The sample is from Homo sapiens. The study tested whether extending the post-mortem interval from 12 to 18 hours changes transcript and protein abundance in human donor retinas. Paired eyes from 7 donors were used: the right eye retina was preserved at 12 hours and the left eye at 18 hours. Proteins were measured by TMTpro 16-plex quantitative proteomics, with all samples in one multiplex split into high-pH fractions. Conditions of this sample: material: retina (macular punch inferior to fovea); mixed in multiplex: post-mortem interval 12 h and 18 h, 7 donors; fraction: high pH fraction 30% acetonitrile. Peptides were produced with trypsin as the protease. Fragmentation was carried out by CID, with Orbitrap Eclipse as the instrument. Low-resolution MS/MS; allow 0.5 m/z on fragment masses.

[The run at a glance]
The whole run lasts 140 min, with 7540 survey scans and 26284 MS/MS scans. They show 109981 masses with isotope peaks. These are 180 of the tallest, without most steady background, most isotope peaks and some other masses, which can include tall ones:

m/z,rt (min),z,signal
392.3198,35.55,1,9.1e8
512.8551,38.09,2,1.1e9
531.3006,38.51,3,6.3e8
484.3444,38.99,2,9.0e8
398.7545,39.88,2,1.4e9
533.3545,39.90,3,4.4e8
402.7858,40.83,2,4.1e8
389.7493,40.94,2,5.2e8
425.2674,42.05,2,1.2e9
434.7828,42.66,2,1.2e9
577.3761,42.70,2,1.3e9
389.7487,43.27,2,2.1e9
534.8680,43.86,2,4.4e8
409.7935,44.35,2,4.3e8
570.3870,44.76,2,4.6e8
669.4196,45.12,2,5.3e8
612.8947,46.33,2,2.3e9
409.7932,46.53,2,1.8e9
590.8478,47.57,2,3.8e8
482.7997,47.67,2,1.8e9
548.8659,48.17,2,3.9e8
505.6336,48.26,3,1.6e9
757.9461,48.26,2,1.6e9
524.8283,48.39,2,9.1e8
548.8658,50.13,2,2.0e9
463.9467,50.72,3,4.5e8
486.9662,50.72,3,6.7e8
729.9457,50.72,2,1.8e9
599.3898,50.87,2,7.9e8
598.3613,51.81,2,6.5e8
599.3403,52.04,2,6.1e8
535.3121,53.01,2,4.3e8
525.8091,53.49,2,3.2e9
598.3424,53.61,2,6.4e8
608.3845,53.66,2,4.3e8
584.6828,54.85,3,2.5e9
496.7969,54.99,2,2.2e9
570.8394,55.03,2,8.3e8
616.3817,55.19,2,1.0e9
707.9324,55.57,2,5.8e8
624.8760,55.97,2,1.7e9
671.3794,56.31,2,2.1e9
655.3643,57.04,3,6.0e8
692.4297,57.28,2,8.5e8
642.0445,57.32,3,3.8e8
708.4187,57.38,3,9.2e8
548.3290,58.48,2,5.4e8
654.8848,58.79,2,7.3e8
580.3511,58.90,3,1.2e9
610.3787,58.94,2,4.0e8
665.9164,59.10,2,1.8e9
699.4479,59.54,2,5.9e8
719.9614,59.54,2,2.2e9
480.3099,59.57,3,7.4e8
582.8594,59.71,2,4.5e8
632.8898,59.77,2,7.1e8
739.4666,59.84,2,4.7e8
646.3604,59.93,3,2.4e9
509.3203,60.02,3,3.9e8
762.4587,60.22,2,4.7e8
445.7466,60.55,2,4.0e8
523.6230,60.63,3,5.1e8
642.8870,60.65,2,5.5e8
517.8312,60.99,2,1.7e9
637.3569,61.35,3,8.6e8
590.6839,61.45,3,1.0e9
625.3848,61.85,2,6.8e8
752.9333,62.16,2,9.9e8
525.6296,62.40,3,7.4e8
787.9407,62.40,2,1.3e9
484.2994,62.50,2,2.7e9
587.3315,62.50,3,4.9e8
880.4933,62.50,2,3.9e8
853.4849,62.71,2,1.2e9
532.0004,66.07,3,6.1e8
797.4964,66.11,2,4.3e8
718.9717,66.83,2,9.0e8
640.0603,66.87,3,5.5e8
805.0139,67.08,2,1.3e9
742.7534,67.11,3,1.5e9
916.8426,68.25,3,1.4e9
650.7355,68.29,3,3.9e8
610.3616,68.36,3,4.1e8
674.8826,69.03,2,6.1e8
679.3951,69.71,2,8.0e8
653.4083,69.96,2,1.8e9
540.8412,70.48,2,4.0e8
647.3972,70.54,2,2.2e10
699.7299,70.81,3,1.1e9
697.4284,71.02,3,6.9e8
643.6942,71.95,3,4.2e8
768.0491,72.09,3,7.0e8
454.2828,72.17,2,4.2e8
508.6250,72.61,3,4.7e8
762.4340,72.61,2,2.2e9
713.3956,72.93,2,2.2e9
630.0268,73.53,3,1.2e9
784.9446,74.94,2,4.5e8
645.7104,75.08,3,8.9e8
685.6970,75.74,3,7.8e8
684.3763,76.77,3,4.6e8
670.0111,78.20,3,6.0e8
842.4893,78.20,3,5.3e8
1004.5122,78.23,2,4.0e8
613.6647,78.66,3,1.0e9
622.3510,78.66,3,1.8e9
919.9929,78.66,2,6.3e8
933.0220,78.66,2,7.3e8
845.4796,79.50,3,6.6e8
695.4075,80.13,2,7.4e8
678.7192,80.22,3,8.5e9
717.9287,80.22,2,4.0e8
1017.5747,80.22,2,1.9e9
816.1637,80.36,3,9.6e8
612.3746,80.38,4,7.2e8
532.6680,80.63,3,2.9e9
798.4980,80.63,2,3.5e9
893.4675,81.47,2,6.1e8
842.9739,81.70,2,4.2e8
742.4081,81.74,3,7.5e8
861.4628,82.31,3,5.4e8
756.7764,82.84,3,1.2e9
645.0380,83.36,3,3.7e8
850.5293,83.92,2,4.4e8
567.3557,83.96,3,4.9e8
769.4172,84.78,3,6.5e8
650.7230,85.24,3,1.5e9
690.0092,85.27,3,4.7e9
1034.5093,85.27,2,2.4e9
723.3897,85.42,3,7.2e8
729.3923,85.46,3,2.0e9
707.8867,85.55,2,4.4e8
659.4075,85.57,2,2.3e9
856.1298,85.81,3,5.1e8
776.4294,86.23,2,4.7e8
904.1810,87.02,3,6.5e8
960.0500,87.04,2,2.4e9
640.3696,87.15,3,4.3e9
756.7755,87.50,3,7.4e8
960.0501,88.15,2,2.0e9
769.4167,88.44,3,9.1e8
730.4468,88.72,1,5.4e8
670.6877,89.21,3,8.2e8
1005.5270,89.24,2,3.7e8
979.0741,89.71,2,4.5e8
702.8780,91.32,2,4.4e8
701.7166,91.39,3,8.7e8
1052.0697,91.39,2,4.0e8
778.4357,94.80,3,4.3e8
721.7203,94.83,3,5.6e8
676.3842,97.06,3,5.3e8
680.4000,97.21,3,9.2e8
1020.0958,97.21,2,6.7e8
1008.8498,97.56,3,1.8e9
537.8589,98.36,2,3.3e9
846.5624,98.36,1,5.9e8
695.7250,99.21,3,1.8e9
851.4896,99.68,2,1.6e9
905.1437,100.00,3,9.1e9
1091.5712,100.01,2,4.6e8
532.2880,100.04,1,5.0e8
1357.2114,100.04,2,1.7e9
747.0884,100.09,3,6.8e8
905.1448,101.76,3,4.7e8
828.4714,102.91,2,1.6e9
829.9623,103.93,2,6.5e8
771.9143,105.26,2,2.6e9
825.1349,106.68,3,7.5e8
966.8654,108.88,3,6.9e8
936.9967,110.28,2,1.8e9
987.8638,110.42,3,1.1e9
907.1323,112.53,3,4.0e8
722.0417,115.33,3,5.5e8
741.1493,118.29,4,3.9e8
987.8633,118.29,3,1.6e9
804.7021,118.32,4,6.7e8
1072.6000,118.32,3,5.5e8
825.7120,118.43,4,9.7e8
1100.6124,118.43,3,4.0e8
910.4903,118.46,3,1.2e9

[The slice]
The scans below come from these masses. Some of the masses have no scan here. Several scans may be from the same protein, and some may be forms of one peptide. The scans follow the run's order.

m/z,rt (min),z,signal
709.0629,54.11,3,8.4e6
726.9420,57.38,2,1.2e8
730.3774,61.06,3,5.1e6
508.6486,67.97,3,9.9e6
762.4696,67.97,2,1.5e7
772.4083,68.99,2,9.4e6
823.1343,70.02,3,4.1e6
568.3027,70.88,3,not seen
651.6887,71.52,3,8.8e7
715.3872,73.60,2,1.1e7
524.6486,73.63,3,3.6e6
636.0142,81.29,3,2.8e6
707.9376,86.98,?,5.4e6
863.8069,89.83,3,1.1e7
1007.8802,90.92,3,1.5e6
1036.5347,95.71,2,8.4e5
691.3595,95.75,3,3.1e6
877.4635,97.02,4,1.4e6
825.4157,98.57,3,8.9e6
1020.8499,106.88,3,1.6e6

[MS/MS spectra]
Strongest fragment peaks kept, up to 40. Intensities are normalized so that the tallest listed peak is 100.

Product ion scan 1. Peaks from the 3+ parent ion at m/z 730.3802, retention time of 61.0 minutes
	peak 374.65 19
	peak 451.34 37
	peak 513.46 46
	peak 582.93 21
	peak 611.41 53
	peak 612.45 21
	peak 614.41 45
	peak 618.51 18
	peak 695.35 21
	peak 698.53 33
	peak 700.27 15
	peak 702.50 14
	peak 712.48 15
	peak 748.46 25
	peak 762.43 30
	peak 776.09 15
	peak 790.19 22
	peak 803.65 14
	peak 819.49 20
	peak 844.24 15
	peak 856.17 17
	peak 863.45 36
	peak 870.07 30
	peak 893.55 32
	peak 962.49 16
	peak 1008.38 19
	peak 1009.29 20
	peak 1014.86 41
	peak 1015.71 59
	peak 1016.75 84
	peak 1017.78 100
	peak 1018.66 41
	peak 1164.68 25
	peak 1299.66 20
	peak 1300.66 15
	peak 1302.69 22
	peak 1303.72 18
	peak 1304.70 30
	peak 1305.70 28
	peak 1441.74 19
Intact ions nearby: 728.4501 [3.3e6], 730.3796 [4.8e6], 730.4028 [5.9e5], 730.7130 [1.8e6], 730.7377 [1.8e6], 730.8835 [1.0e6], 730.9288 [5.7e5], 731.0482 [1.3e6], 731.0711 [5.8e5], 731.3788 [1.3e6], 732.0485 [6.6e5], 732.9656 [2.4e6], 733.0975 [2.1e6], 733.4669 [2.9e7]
Assigned peaks:
451.34	y(1)
611.41	y(2)
748.46	y(3)
374.65	y(3)^2
863.45	y(4)
962.49	y(5)
844.24	y(11)^2
893.55	y(12)^2
762.43	b(4)
819.49	b(5)
614.41	b(8)^2
1441.74	b(10)
790.19	b(11)^2
870.07	b(12)^2
712.48	b(10)-18^2
612.45	y(2)+i
Sequence: [+304.2071]-VVC[+57.0215]VGMNYVDHC[+57.0215]K[+304.2071] (high, 99%)
From: Oxaloacetate tautomerase FAHD2B, mitochondrial (FAHD2B, Q6P2I3) (or a close relative)

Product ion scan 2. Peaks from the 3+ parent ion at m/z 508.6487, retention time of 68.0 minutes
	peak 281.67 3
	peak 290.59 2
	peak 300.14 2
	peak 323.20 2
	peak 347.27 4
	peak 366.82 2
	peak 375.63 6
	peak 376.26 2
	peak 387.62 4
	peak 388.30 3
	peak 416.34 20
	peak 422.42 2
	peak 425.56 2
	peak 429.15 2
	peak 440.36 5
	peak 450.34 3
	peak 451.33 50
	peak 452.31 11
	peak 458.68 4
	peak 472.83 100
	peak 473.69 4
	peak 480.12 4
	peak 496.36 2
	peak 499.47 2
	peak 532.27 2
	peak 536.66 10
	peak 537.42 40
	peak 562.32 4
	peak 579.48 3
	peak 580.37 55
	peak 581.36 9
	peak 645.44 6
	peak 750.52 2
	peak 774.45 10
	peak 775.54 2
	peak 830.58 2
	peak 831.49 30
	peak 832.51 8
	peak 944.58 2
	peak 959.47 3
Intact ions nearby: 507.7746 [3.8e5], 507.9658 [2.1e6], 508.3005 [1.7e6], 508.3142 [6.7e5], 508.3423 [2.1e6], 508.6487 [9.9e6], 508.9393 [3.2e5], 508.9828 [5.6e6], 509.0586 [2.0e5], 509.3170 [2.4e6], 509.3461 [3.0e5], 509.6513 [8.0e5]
Assigned peaks:
451.33	y(1)
580.37	y(2)
347.27	y(3)^2
750.52	y(4)
440.36	y(5)^2
645.44	b(3)
774.45	b(4)
831.49	b(5)
416.34	b(5)^2
944.58	b(6)
472.83	b(6)^2
537.42	b(7)^2
562.32	y(2)-18
452.31	y(1)+i
581.36	y(2)+i
775.54	b(4)+i
832.51	b(5)+i
Sequence: [+304.2071]-NILEGLEK[+304.2071] (high, 99%)
From: Microtubule-associated protein 1B (MAP1B, P46821)

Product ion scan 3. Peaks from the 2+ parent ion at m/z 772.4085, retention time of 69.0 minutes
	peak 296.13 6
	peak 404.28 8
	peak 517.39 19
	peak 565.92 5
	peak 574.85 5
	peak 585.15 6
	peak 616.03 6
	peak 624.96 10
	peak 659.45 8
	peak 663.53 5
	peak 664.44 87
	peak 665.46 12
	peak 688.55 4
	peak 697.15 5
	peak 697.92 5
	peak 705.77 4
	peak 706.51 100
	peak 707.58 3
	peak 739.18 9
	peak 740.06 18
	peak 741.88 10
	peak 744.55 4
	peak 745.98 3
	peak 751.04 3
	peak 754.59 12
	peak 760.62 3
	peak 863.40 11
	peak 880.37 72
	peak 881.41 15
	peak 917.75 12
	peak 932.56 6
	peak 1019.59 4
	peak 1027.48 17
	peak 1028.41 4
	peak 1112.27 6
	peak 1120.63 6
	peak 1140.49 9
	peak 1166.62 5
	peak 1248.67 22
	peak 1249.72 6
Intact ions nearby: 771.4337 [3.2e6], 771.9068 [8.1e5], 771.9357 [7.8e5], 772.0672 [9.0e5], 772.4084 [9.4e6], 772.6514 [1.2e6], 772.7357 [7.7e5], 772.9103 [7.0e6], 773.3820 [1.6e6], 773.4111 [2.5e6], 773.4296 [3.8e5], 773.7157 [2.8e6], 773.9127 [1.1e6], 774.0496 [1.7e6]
Assigned peaks:
296.13	y(2)
880.37	y(8)
1027.48	y(9)
1140.49	y(10)
404.28	b(1)
517.39	b(2)
664.44	b(3)
932.56	b(6)
1019.59	b(7)
1120.63	b(8)
1248.67	b(9)
863.40	y(8)-17
665.46	b(3)+i
881.41	y(8)+i
1028.41	y(9)+i
1249.72	b(9)+i
Sequence: [+304.2071]-VLFPGNSTQYN (high, 99%)
From: Microtubule-associated protein 1B (MAP1B, P46821)

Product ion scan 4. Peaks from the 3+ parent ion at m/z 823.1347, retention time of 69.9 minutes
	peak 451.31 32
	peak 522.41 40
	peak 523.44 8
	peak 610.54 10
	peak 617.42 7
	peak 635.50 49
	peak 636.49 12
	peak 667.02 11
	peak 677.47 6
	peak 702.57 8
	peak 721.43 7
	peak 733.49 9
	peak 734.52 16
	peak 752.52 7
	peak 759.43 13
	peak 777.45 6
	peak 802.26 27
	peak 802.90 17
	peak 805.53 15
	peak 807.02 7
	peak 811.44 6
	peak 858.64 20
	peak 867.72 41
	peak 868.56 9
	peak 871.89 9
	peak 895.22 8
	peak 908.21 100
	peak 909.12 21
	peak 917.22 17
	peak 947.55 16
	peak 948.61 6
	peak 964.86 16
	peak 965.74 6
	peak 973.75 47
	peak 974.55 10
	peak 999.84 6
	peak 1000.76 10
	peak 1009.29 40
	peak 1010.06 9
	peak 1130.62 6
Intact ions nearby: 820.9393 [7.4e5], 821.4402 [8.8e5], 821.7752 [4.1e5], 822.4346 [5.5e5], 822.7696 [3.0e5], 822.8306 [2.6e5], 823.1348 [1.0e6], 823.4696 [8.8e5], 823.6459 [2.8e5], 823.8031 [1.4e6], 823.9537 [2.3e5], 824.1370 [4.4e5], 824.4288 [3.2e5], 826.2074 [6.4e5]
Assigned peaks:
451.31	y(1)
522.41	y(2)
635.50	y(3)
734.52	y(4)
777.45	b(4)
947.55	b(6)
610.54	b(9)^2
667.02	b(10)^2
702.57	b(11)^2
867.72	b(14)^2
973.75	b(16)^2
1009.29	b(17)^2
759.43	b(4)-18
858.64	b(14)-18^2
908.21	b(15)-18^2
917.22	b(15)^2 or y(15)-18^2
523.44	y(2)+i
636.49	y(3)+i
948.61	b(6)+i
Sequence: [+304.2071]-QIAC[+57.0215]GISQGLADNTVIAK[+304.2071] (fairly high, 90%)
From: Threonine--tRNA ligase 1, cytoplasmic (TARS1, P26639)

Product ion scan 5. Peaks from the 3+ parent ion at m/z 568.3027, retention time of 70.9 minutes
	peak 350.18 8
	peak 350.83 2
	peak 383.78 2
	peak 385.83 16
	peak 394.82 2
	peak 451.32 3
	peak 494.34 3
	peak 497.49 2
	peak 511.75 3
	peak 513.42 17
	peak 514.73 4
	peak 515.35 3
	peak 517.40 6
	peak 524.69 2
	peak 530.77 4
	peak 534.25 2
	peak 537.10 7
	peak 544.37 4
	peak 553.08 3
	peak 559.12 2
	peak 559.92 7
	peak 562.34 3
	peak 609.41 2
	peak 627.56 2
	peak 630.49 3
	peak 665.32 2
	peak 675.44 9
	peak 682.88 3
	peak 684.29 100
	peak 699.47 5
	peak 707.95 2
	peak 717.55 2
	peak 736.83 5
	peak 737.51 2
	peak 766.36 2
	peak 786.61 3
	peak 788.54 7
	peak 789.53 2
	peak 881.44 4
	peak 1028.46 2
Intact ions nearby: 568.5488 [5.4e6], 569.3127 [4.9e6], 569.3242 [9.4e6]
Assigned peaks:
534.25	y(4)
665.32	y(5)
766.36	y(6)
383.78	y(6)^2
881.44	y(7)
1028.46	y(8)
514.73	y(8)^2
675.44	b(4)
786.61	b(11)^2
544.37	b(3)-18
Sequence: [+304.2071]-ASVLFDTMQHHL (fairly high, 90%)
From: Microtubule-associated protein 1B (MAP1B, P46821)

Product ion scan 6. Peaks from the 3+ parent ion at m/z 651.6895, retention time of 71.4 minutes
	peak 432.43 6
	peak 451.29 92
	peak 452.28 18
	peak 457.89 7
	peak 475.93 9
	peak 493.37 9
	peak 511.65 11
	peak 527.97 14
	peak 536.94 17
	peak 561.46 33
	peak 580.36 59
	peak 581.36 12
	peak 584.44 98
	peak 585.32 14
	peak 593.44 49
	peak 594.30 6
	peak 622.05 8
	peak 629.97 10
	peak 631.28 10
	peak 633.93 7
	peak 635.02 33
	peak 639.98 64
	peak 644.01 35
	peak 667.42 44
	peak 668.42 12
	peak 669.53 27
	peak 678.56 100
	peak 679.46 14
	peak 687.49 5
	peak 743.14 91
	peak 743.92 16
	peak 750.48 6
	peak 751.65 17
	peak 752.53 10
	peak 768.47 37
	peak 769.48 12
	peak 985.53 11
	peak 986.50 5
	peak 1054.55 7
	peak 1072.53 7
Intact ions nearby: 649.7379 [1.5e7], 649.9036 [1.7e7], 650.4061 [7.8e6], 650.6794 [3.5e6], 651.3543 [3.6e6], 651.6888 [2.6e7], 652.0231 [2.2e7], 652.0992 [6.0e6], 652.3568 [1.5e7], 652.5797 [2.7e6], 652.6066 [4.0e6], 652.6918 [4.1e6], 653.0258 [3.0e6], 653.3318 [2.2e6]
Assigned peaks:
451.29	y(1)
580.36	y(2)
667.42	y(3)
768.47	y(4)
457.89	b(5)^2
985.53	b(6)
493.37	b(6)^2
1072.53	b(7)
536.94	b(7)^2
593.44	b(8)^2
644.01	b(9)^2
687.49	b(10)^2
750.48	y(4)-18
475.93	y(6)-18^2
1054.55	b(7)-18
527.97	b(7)-18^2
584.44	b(8)-18^2
635.02	b(9)-18^2
678.56	b(10)-18^2
743.14	b(11)-18^2
452.28	y(1)+i
581.36	y(2)+i
668.42	y(3)+i
769.48	y(4)+i
986.50	b(6)+i
Sequence: [+304.2071]-DMSLYASLTSEK[+304.2071] (high, 99%)
From: Microtubule-associated protein 1B (MAP1B, P46821)

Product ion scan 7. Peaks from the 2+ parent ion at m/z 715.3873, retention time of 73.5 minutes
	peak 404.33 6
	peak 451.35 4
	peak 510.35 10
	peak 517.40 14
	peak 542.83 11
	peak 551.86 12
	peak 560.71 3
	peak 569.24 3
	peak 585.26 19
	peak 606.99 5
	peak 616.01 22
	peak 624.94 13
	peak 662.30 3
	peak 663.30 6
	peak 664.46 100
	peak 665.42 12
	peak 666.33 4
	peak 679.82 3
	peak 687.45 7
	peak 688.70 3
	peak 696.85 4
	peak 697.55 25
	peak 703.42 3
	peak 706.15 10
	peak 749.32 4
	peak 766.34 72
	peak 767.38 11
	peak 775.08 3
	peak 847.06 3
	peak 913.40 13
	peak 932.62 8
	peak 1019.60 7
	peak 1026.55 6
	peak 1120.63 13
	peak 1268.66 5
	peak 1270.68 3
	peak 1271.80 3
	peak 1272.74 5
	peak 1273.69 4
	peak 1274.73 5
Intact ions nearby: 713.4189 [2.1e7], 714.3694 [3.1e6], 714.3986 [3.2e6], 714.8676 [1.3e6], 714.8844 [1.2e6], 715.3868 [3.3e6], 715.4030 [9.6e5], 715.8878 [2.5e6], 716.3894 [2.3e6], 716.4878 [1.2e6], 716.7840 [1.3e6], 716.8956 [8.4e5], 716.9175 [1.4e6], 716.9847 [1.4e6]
Compared with scan 3, the neutral mass is about 114.04 Da lighter. Recurring here: scan 3's b(1), b(2), b(3), b(6), b(7) and b(8). Shifted by that mass: that scan's y(8) to 766.34 (y(7) here), y(9) to 913.40 (y(8) here), y(10) to 1026.55 (y(9) here).
Assigned peaks:
766.34	y(7)
913.40	y(8)
1026.55	y(9)
404.33	b(1)
517.40	b(2)
664.46	b(3)
932.62	b(6)
1019.60	b(7)
1120.63	b(8)
749.32	y(7)-17
665.42	b(3)+i
767.38	y(7)+i
Sequence: [+304.2071]-VLFPGNSTQY (high, 99%)
From: Microtubule-associated protein 1B (MAP1B, P46821)

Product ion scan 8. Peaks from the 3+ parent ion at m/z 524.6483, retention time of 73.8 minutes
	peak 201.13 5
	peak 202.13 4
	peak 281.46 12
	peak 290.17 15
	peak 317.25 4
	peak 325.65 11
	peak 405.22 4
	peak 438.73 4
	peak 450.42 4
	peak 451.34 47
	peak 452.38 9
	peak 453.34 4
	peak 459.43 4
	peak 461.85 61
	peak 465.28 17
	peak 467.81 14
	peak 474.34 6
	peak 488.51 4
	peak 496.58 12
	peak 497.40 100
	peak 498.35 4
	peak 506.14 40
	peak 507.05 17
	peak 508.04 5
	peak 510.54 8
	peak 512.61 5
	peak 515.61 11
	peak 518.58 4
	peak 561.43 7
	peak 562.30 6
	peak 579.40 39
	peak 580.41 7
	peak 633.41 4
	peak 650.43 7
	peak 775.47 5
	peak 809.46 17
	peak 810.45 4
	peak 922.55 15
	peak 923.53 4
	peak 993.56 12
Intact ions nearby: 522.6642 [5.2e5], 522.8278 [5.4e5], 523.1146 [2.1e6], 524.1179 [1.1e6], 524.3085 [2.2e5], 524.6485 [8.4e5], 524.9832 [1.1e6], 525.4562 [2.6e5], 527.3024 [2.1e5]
Assigned peaks:
451.34	y(1)
579.40	y(2)
290.17	y(2)^2
650.43	y(3)
325.65	y(3)^2
809.46	b(4)
405.22	b(4)^2
922.55	b(5)
461.85	b(5)^2
993.56	b(6)
497.40	b(6)^2
633.41	y(3)-17
452.38	y(1)+i
580.41	y(2)+i
810.45	b(4)+i
923.53	b(5)+i
Sequence: [+304.2071]-LFDELAQK[+304.2071] (high, 99%)
From: AFG1-like ATPase (AFG1L, Q8WV93)

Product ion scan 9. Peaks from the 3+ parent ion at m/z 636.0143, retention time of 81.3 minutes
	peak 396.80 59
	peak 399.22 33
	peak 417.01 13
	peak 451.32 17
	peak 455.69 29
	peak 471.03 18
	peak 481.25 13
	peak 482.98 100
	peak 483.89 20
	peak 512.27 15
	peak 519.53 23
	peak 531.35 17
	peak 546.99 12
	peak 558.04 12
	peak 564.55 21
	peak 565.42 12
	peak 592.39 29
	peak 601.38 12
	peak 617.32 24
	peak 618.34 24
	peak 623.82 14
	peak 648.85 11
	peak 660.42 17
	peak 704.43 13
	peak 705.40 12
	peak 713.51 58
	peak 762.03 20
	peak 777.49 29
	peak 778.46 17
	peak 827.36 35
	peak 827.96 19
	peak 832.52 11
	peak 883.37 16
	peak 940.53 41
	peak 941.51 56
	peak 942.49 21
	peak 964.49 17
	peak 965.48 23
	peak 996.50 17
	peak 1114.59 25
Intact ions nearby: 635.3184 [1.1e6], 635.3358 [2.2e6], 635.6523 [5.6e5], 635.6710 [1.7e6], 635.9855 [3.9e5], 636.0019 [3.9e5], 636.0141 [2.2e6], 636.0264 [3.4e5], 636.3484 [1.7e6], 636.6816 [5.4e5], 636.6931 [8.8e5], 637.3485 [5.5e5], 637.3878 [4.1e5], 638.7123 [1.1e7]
Assigned peaks:
481.25	y(4)
883.37	y(7)
996.50	y(8)
623.82	y(10)^2
660.42	b(3)
399.22	b(4)^2
455.69	b(5)^2
512.27	b(6)^2
648.85	b(8)^2
713.51	b(9)^2
762.03	b(10)^2
827.36	b(11)^2
704.43	b(9)-18^2
592.39	b(7)^2 or y(5)-18
Sequence: [+304.2071]-EIIHLLC[+57.0215]IEPMPH (high, 99%)
From: E3 ubiquitin-protein ligase UBR1 (UBR1, Q8IWV7)

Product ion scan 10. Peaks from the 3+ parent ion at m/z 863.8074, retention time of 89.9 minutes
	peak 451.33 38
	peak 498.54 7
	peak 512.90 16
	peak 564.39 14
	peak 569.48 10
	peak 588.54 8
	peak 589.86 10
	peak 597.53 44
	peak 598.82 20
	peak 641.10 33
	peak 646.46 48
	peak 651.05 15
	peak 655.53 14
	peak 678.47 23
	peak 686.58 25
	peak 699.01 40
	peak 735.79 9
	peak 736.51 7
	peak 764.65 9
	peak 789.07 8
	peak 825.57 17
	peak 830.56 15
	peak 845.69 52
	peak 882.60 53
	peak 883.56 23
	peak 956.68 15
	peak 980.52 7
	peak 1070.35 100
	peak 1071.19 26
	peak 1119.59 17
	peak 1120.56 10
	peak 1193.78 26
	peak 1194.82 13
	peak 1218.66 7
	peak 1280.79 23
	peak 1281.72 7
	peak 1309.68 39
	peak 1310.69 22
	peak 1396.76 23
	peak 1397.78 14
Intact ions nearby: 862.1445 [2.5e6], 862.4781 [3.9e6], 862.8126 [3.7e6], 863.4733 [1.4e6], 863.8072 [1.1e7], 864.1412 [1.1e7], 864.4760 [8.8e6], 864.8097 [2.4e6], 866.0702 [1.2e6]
Assigned peaks:
451.33	y(1)
564.39	y(2)
678.47	y(3)
825.57	y(4)
882.60	y(5)
498.54	y(6)^2
1193.78	y(8)
597.53	y(8)^2
1280.79	y(9)
641.10	y(9)^2
980.52	b(6)
598.82	b(8)^2
1309.68	b(9)
655.53	b(9)^2
1396.76	b(10)
699.01	b(10)^2
956.68	b(15)^2
1070.35	b(17)^2
588.54	y(8)-18^2
646.46	b(9)-18^2
789.07	b(12)-18^2
845.69	b(13)-18^2
883.56	y(5)+i
1194.82	y(8)+i
1281.72	y(9)+i
1310.69	b(9)+i
1397.78	b(10)+i
Sequence: [+304.2071]-FNGEDIDTISPTLGFNIK[+304.2071] (high, 99%)
From: ADP-ribosylation factor-like protein 2 (ARL2, P36404)

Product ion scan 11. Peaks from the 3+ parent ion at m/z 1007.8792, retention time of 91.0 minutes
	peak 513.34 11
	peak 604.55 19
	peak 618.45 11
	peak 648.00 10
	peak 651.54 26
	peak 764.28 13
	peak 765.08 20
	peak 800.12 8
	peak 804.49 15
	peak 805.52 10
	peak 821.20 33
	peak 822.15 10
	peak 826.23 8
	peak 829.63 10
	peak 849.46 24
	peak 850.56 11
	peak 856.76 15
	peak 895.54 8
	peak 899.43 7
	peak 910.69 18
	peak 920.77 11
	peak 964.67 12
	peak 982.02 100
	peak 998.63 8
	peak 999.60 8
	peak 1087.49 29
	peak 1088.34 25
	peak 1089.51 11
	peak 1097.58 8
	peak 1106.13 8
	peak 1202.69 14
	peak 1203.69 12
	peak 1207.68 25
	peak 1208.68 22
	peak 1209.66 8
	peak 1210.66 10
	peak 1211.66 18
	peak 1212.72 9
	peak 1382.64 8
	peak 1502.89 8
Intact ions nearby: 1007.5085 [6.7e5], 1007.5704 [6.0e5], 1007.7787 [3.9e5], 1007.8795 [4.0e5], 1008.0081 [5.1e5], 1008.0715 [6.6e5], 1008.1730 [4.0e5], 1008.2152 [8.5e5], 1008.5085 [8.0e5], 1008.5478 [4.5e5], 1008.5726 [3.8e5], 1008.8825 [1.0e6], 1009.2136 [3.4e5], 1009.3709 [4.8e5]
Assigned peaks:
849.46	y(5)
1207.68	y(8)
604.55	y(8)^2
648.00	y(9)^2
804.49	y(12)^2
910.69	y(14)^2
829.63	b(5)
1202.69	b(8)
764.28	b(11)^2
821.20	b(12)^2
1087.49	b(17)^2
850.56	y(5)+i
1203.69	b(8)+i
1208.68	y(8)+i
Sequence: [+304.2071]-QVLALC[+57.0215]VNPDLLSSPNFPDDAK[+304.2071] (fairly high, 90%)
From: Alanine aminotransferase 1 (GPT, P24298)

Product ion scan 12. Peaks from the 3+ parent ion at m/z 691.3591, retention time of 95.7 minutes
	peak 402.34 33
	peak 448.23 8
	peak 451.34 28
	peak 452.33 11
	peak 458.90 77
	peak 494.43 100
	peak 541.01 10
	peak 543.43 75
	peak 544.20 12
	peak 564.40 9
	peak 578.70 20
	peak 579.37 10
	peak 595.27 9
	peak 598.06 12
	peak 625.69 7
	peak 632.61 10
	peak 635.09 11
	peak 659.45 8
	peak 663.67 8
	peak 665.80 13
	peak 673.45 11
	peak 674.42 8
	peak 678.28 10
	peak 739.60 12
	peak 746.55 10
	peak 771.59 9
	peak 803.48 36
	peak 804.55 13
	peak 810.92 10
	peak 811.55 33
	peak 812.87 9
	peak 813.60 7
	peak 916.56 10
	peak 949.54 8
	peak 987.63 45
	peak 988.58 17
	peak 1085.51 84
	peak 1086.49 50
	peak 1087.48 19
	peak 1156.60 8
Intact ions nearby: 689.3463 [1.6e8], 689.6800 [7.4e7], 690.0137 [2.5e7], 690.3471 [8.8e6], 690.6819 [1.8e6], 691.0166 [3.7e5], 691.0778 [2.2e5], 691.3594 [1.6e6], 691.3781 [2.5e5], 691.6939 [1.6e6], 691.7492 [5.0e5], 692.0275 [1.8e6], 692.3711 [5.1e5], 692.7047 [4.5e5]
Assigned peaks:
448.23	y(3)
595.27	y(4)
1085.51	y(8)
543.43	y(8)^2
1156.60	y(9)
578.70	y(9)^2
663.67	y(11)^2
746.55	b(4)
803.48	b(5)
402.34	b(5)^2
916.56	b(6)
458.90	b(6)^2
987.63	b(7)
494.43	b(7)^2
665.80	b(10)^2
739.60	b(11)^2
812.87	b(12)^2
949.54	b(14)^2
804.55	b(5)+i
988.58	b(7)+i
1086.49	y(8)+i
Sequence: [+304.2071]-AQELGLAPDMFFC[+57.0215]LR (high, 99%)
From: Alanine aminotransferase 1 (GPT, P24298)

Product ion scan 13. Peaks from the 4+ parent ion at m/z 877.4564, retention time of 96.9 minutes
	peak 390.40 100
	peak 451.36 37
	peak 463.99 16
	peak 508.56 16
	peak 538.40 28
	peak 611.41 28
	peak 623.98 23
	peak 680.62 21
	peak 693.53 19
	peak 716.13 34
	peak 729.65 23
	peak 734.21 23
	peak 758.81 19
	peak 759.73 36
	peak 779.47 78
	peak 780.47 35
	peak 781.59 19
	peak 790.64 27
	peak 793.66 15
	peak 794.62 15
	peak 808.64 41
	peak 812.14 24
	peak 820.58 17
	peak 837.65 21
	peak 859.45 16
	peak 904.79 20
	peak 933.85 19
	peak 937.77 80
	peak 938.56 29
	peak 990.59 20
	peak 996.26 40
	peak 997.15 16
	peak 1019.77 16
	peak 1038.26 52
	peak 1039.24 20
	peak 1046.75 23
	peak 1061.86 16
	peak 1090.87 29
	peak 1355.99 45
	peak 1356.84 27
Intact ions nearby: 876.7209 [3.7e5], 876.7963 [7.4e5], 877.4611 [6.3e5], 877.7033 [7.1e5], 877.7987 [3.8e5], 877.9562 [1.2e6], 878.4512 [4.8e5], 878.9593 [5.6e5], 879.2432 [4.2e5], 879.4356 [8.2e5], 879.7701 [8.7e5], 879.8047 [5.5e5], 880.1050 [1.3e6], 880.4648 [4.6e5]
Assigned peaks:
451.36	y(1)
611.41	y(2)
779.47	y(4)
390.40	y(4)^2
463.99	y(5)^2
693.53	y(9)^2
758.81	y(10)^2
808.64	y(11)^2
623.98	b(8)^2
680.62	b(9)^2
716.13	b(10)^2
759.73	b(11)^2
996.26	b(16)^2
1061.86	b(17)^2
837.65	b(13)-18^2
937.77	b(15)-18^2
1355.99	b(22)-18^2
780.47	y(4)+i
Sequence: [+304.2071]-QQDLNIMVLASSSTVVMQDESFPAC[+57.0215]K[+304.2071] (fairly high, 90%)
From: Microtubule-associated protein 1B (MAP1B, P46821)

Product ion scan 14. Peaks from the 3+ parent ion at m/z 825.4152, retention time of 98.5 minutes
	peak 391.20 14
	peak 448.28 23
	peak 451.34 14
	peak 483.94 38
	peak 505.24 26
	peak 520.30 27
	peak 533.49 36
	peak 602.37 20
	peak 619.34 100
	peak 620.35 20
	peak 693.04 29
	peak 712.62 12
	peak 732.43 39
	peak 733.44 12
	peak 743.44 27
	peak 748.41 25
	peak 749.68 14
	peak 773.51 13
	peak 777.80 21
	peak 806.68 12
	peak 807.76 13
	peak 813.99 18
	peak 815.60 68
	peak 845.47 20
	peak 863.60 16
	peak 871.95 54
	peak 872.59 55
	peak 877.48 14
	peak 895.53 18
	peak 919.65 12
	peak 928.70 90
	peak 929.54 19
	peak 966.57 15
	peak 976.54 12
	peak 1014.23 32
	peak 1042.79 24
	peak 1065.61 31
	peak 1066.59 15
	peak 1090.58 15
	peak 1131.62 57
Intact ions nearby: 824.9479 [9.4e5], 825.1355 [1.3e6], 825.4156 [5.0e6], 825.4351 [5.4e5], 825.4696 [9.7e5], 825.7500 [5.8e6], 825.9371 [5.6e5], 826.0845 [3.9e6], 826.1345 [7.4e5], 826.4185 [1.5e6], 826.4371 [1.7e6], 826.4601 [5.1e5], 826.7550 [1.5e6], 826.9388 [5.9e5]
Assigned peaks:
391.20	y(3)
448.28	y(4)
505.24	y(5)
732.43	y(7)
845.47	y(8)
976.54	y(9)
1090.58	y(10)
748.41	b(5)
895.53	b(6)
966.57	b(7)
483.94	b(7)^2
1065.61	b(8)
533.49	b(8)^2
693.04	b(11)^2
815.60	b(13)^2
871.95	b(14)^2
928.70	b(15)^2
1014.23	b(17)^2
1042.79	b(18)^2
602.37	y(6)-17
877.48	b(6)-18
919.65	b(15)-18^2
733.44	y(7)+i
1066.59	b(8)+i
Sequence: [+304.2071]-GDSALFAVN[+0.9840]GFNMLINGGSER (fairly high, 95%)
From: Microtubule-associated protein 1B (MAP1B, P46821)

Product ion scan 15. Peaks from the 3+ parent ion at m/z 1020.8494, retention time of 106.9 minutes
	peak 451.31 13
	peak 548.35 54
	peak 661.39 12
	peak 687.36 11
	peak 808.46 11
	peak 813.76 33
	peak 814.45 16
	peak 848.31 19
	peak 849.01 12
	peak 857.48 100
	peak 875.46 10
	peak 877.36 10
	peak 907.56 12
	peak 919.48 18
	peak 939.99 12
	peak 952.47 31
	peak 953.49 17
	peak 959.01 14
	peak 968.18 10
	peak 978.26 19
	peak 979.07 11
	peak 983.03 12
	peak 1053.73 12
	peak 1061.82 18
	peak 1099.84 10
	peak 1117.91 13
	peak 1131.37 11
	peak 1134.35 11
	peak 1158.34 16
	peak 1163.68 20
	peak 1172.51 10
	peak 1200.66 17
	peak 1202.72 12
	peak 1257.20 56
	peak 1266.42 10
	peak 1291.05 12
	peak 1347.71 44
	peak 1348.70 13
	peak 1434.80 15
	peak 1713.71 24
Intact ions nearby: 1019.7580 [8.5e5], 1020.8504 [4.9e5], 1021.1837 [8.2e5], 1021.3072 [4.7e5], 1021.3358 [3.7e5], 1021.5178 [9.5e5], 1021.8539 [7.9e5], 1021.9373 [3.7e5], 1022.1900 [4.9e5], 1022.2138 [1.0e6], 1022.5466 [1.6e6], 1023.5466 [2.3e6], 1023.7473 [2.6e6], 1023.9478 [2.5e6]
Assigned peaks:
451.31	y(1)
661.39	y(3)
808.46	y(4)
1347.71	y(9)
1434.80	y(10)
907.56	y(13)^2
813.76	b(10)^2
1713.71	b(11)
857.48	b(11)^2
978.26	b(14)^2
1053.73	b(15)^2
1200.66	b(17)^2
1117.91	b(16)-18^2
548.35	y(2) or b(2)
1257.20	b(18)^2 or y(18)^2
1348.70	y(9)+i
Sequence: [+304.2071]-DQELYFFHELSPGSC[+47.9847]FFLPK[+304.2071] (fairly high, 85%); or another sequence or form (very low, 15%)
From: Threonine--tRNA ligase 1, cytoplasmic (TARS1, P26639)

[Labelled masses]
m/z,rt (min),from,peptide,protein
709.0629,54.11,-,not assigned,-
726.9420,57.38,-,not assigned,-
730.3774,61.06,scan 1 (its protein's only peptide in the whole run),[+304.2071]-VVC[+57.0215]VGMNYVDHC[+57.0215]K[+304.2071],FAHD2B (or a close relative) (rests on one peptide)
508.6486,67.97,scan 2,[+304.2071]-NILEGLEK[+304.2071],MAP1B
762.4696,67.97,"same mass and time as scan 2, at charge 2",[+304.2071]-NILEGLEK[+304.2071],MAP1B
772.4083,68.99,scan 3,[+304.2071]-VLFPGNSTQYN,MAP1B
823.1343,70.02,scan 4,[+304.2071]-QIAC[+57.0215]GISQGLADNTVIAK[+304.2071],TARS1
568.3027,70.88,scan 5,[+304.2071]-ASVLFDTMQHHL,MAP1B
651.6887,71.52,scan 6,[+304.2071]-DMSLYASLTSEK[+304.2071],MAP1B
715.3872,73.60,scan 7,[+304.2071]-VLFPGNSTQY,MAP1B
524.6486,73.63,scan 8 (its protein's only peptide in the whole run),[+304.2071]-LFDELAQK[+304.2071],AFG1L (rests on one peptide)
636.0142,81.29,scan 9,[+304.2071]-EIIHLLC[+57.0215]IEPMPH,UBR1
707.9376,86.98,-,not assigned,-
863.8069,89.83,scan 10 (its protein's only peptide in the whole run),[+304.2071]-FNGEDIDTISPTLGFNIK[+304.2071],ARL2 (rests on one peptide)
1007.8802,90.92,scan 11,[+304.2071]-QVLALC[+57.0215]VNPDLLSSPNFPDDAK[+304.2071],GPT
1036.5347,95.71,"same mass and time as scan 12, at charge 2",[+304.2071]-AQELGLAPDMFFC[+57.0215]LR,GPT
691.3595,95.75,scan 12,[+304.2071]-AQELGLAPDMFFC[+57.0215]LR,GPT
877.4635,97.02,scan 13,[+304.2071]-QQDLNIMVLASSSTVVMQDESFPAC[+57.0215]K[+304.2071],MAP1B
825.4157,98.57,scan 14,[+304.2071]-GDSALFAVN[+0.9840]GFNMLINGGSER,MAP1B
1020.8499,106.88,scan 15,[+304.2071]-DQELYFFHELSPGSC[+47.9847]FFLPK[+304.2071],TARS1

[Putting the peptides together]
- Scans 2, 3, 5, 6, 7, 13 and 14: 7 peptides of Microtubule-associated protein 1B (MAP1B, P46821). These scans cover residues 270-290, 487-504, 1758-1769, 1834-1845 and 2440-2465 of its 2468 residues.
- Scans 4 and 15: 2 peptides of Threonine--tRNA ligase 1, cytoplasmic (TARS1, P26639). These scans cover residues 104-121 and 329-348 of its 723 residues.
- Scans 11 and 12: 2 peptides of Alanine aminotransferase 1 (GPT, P24298). These scans cover residues 84-105 and 428-442 of its 496 residues.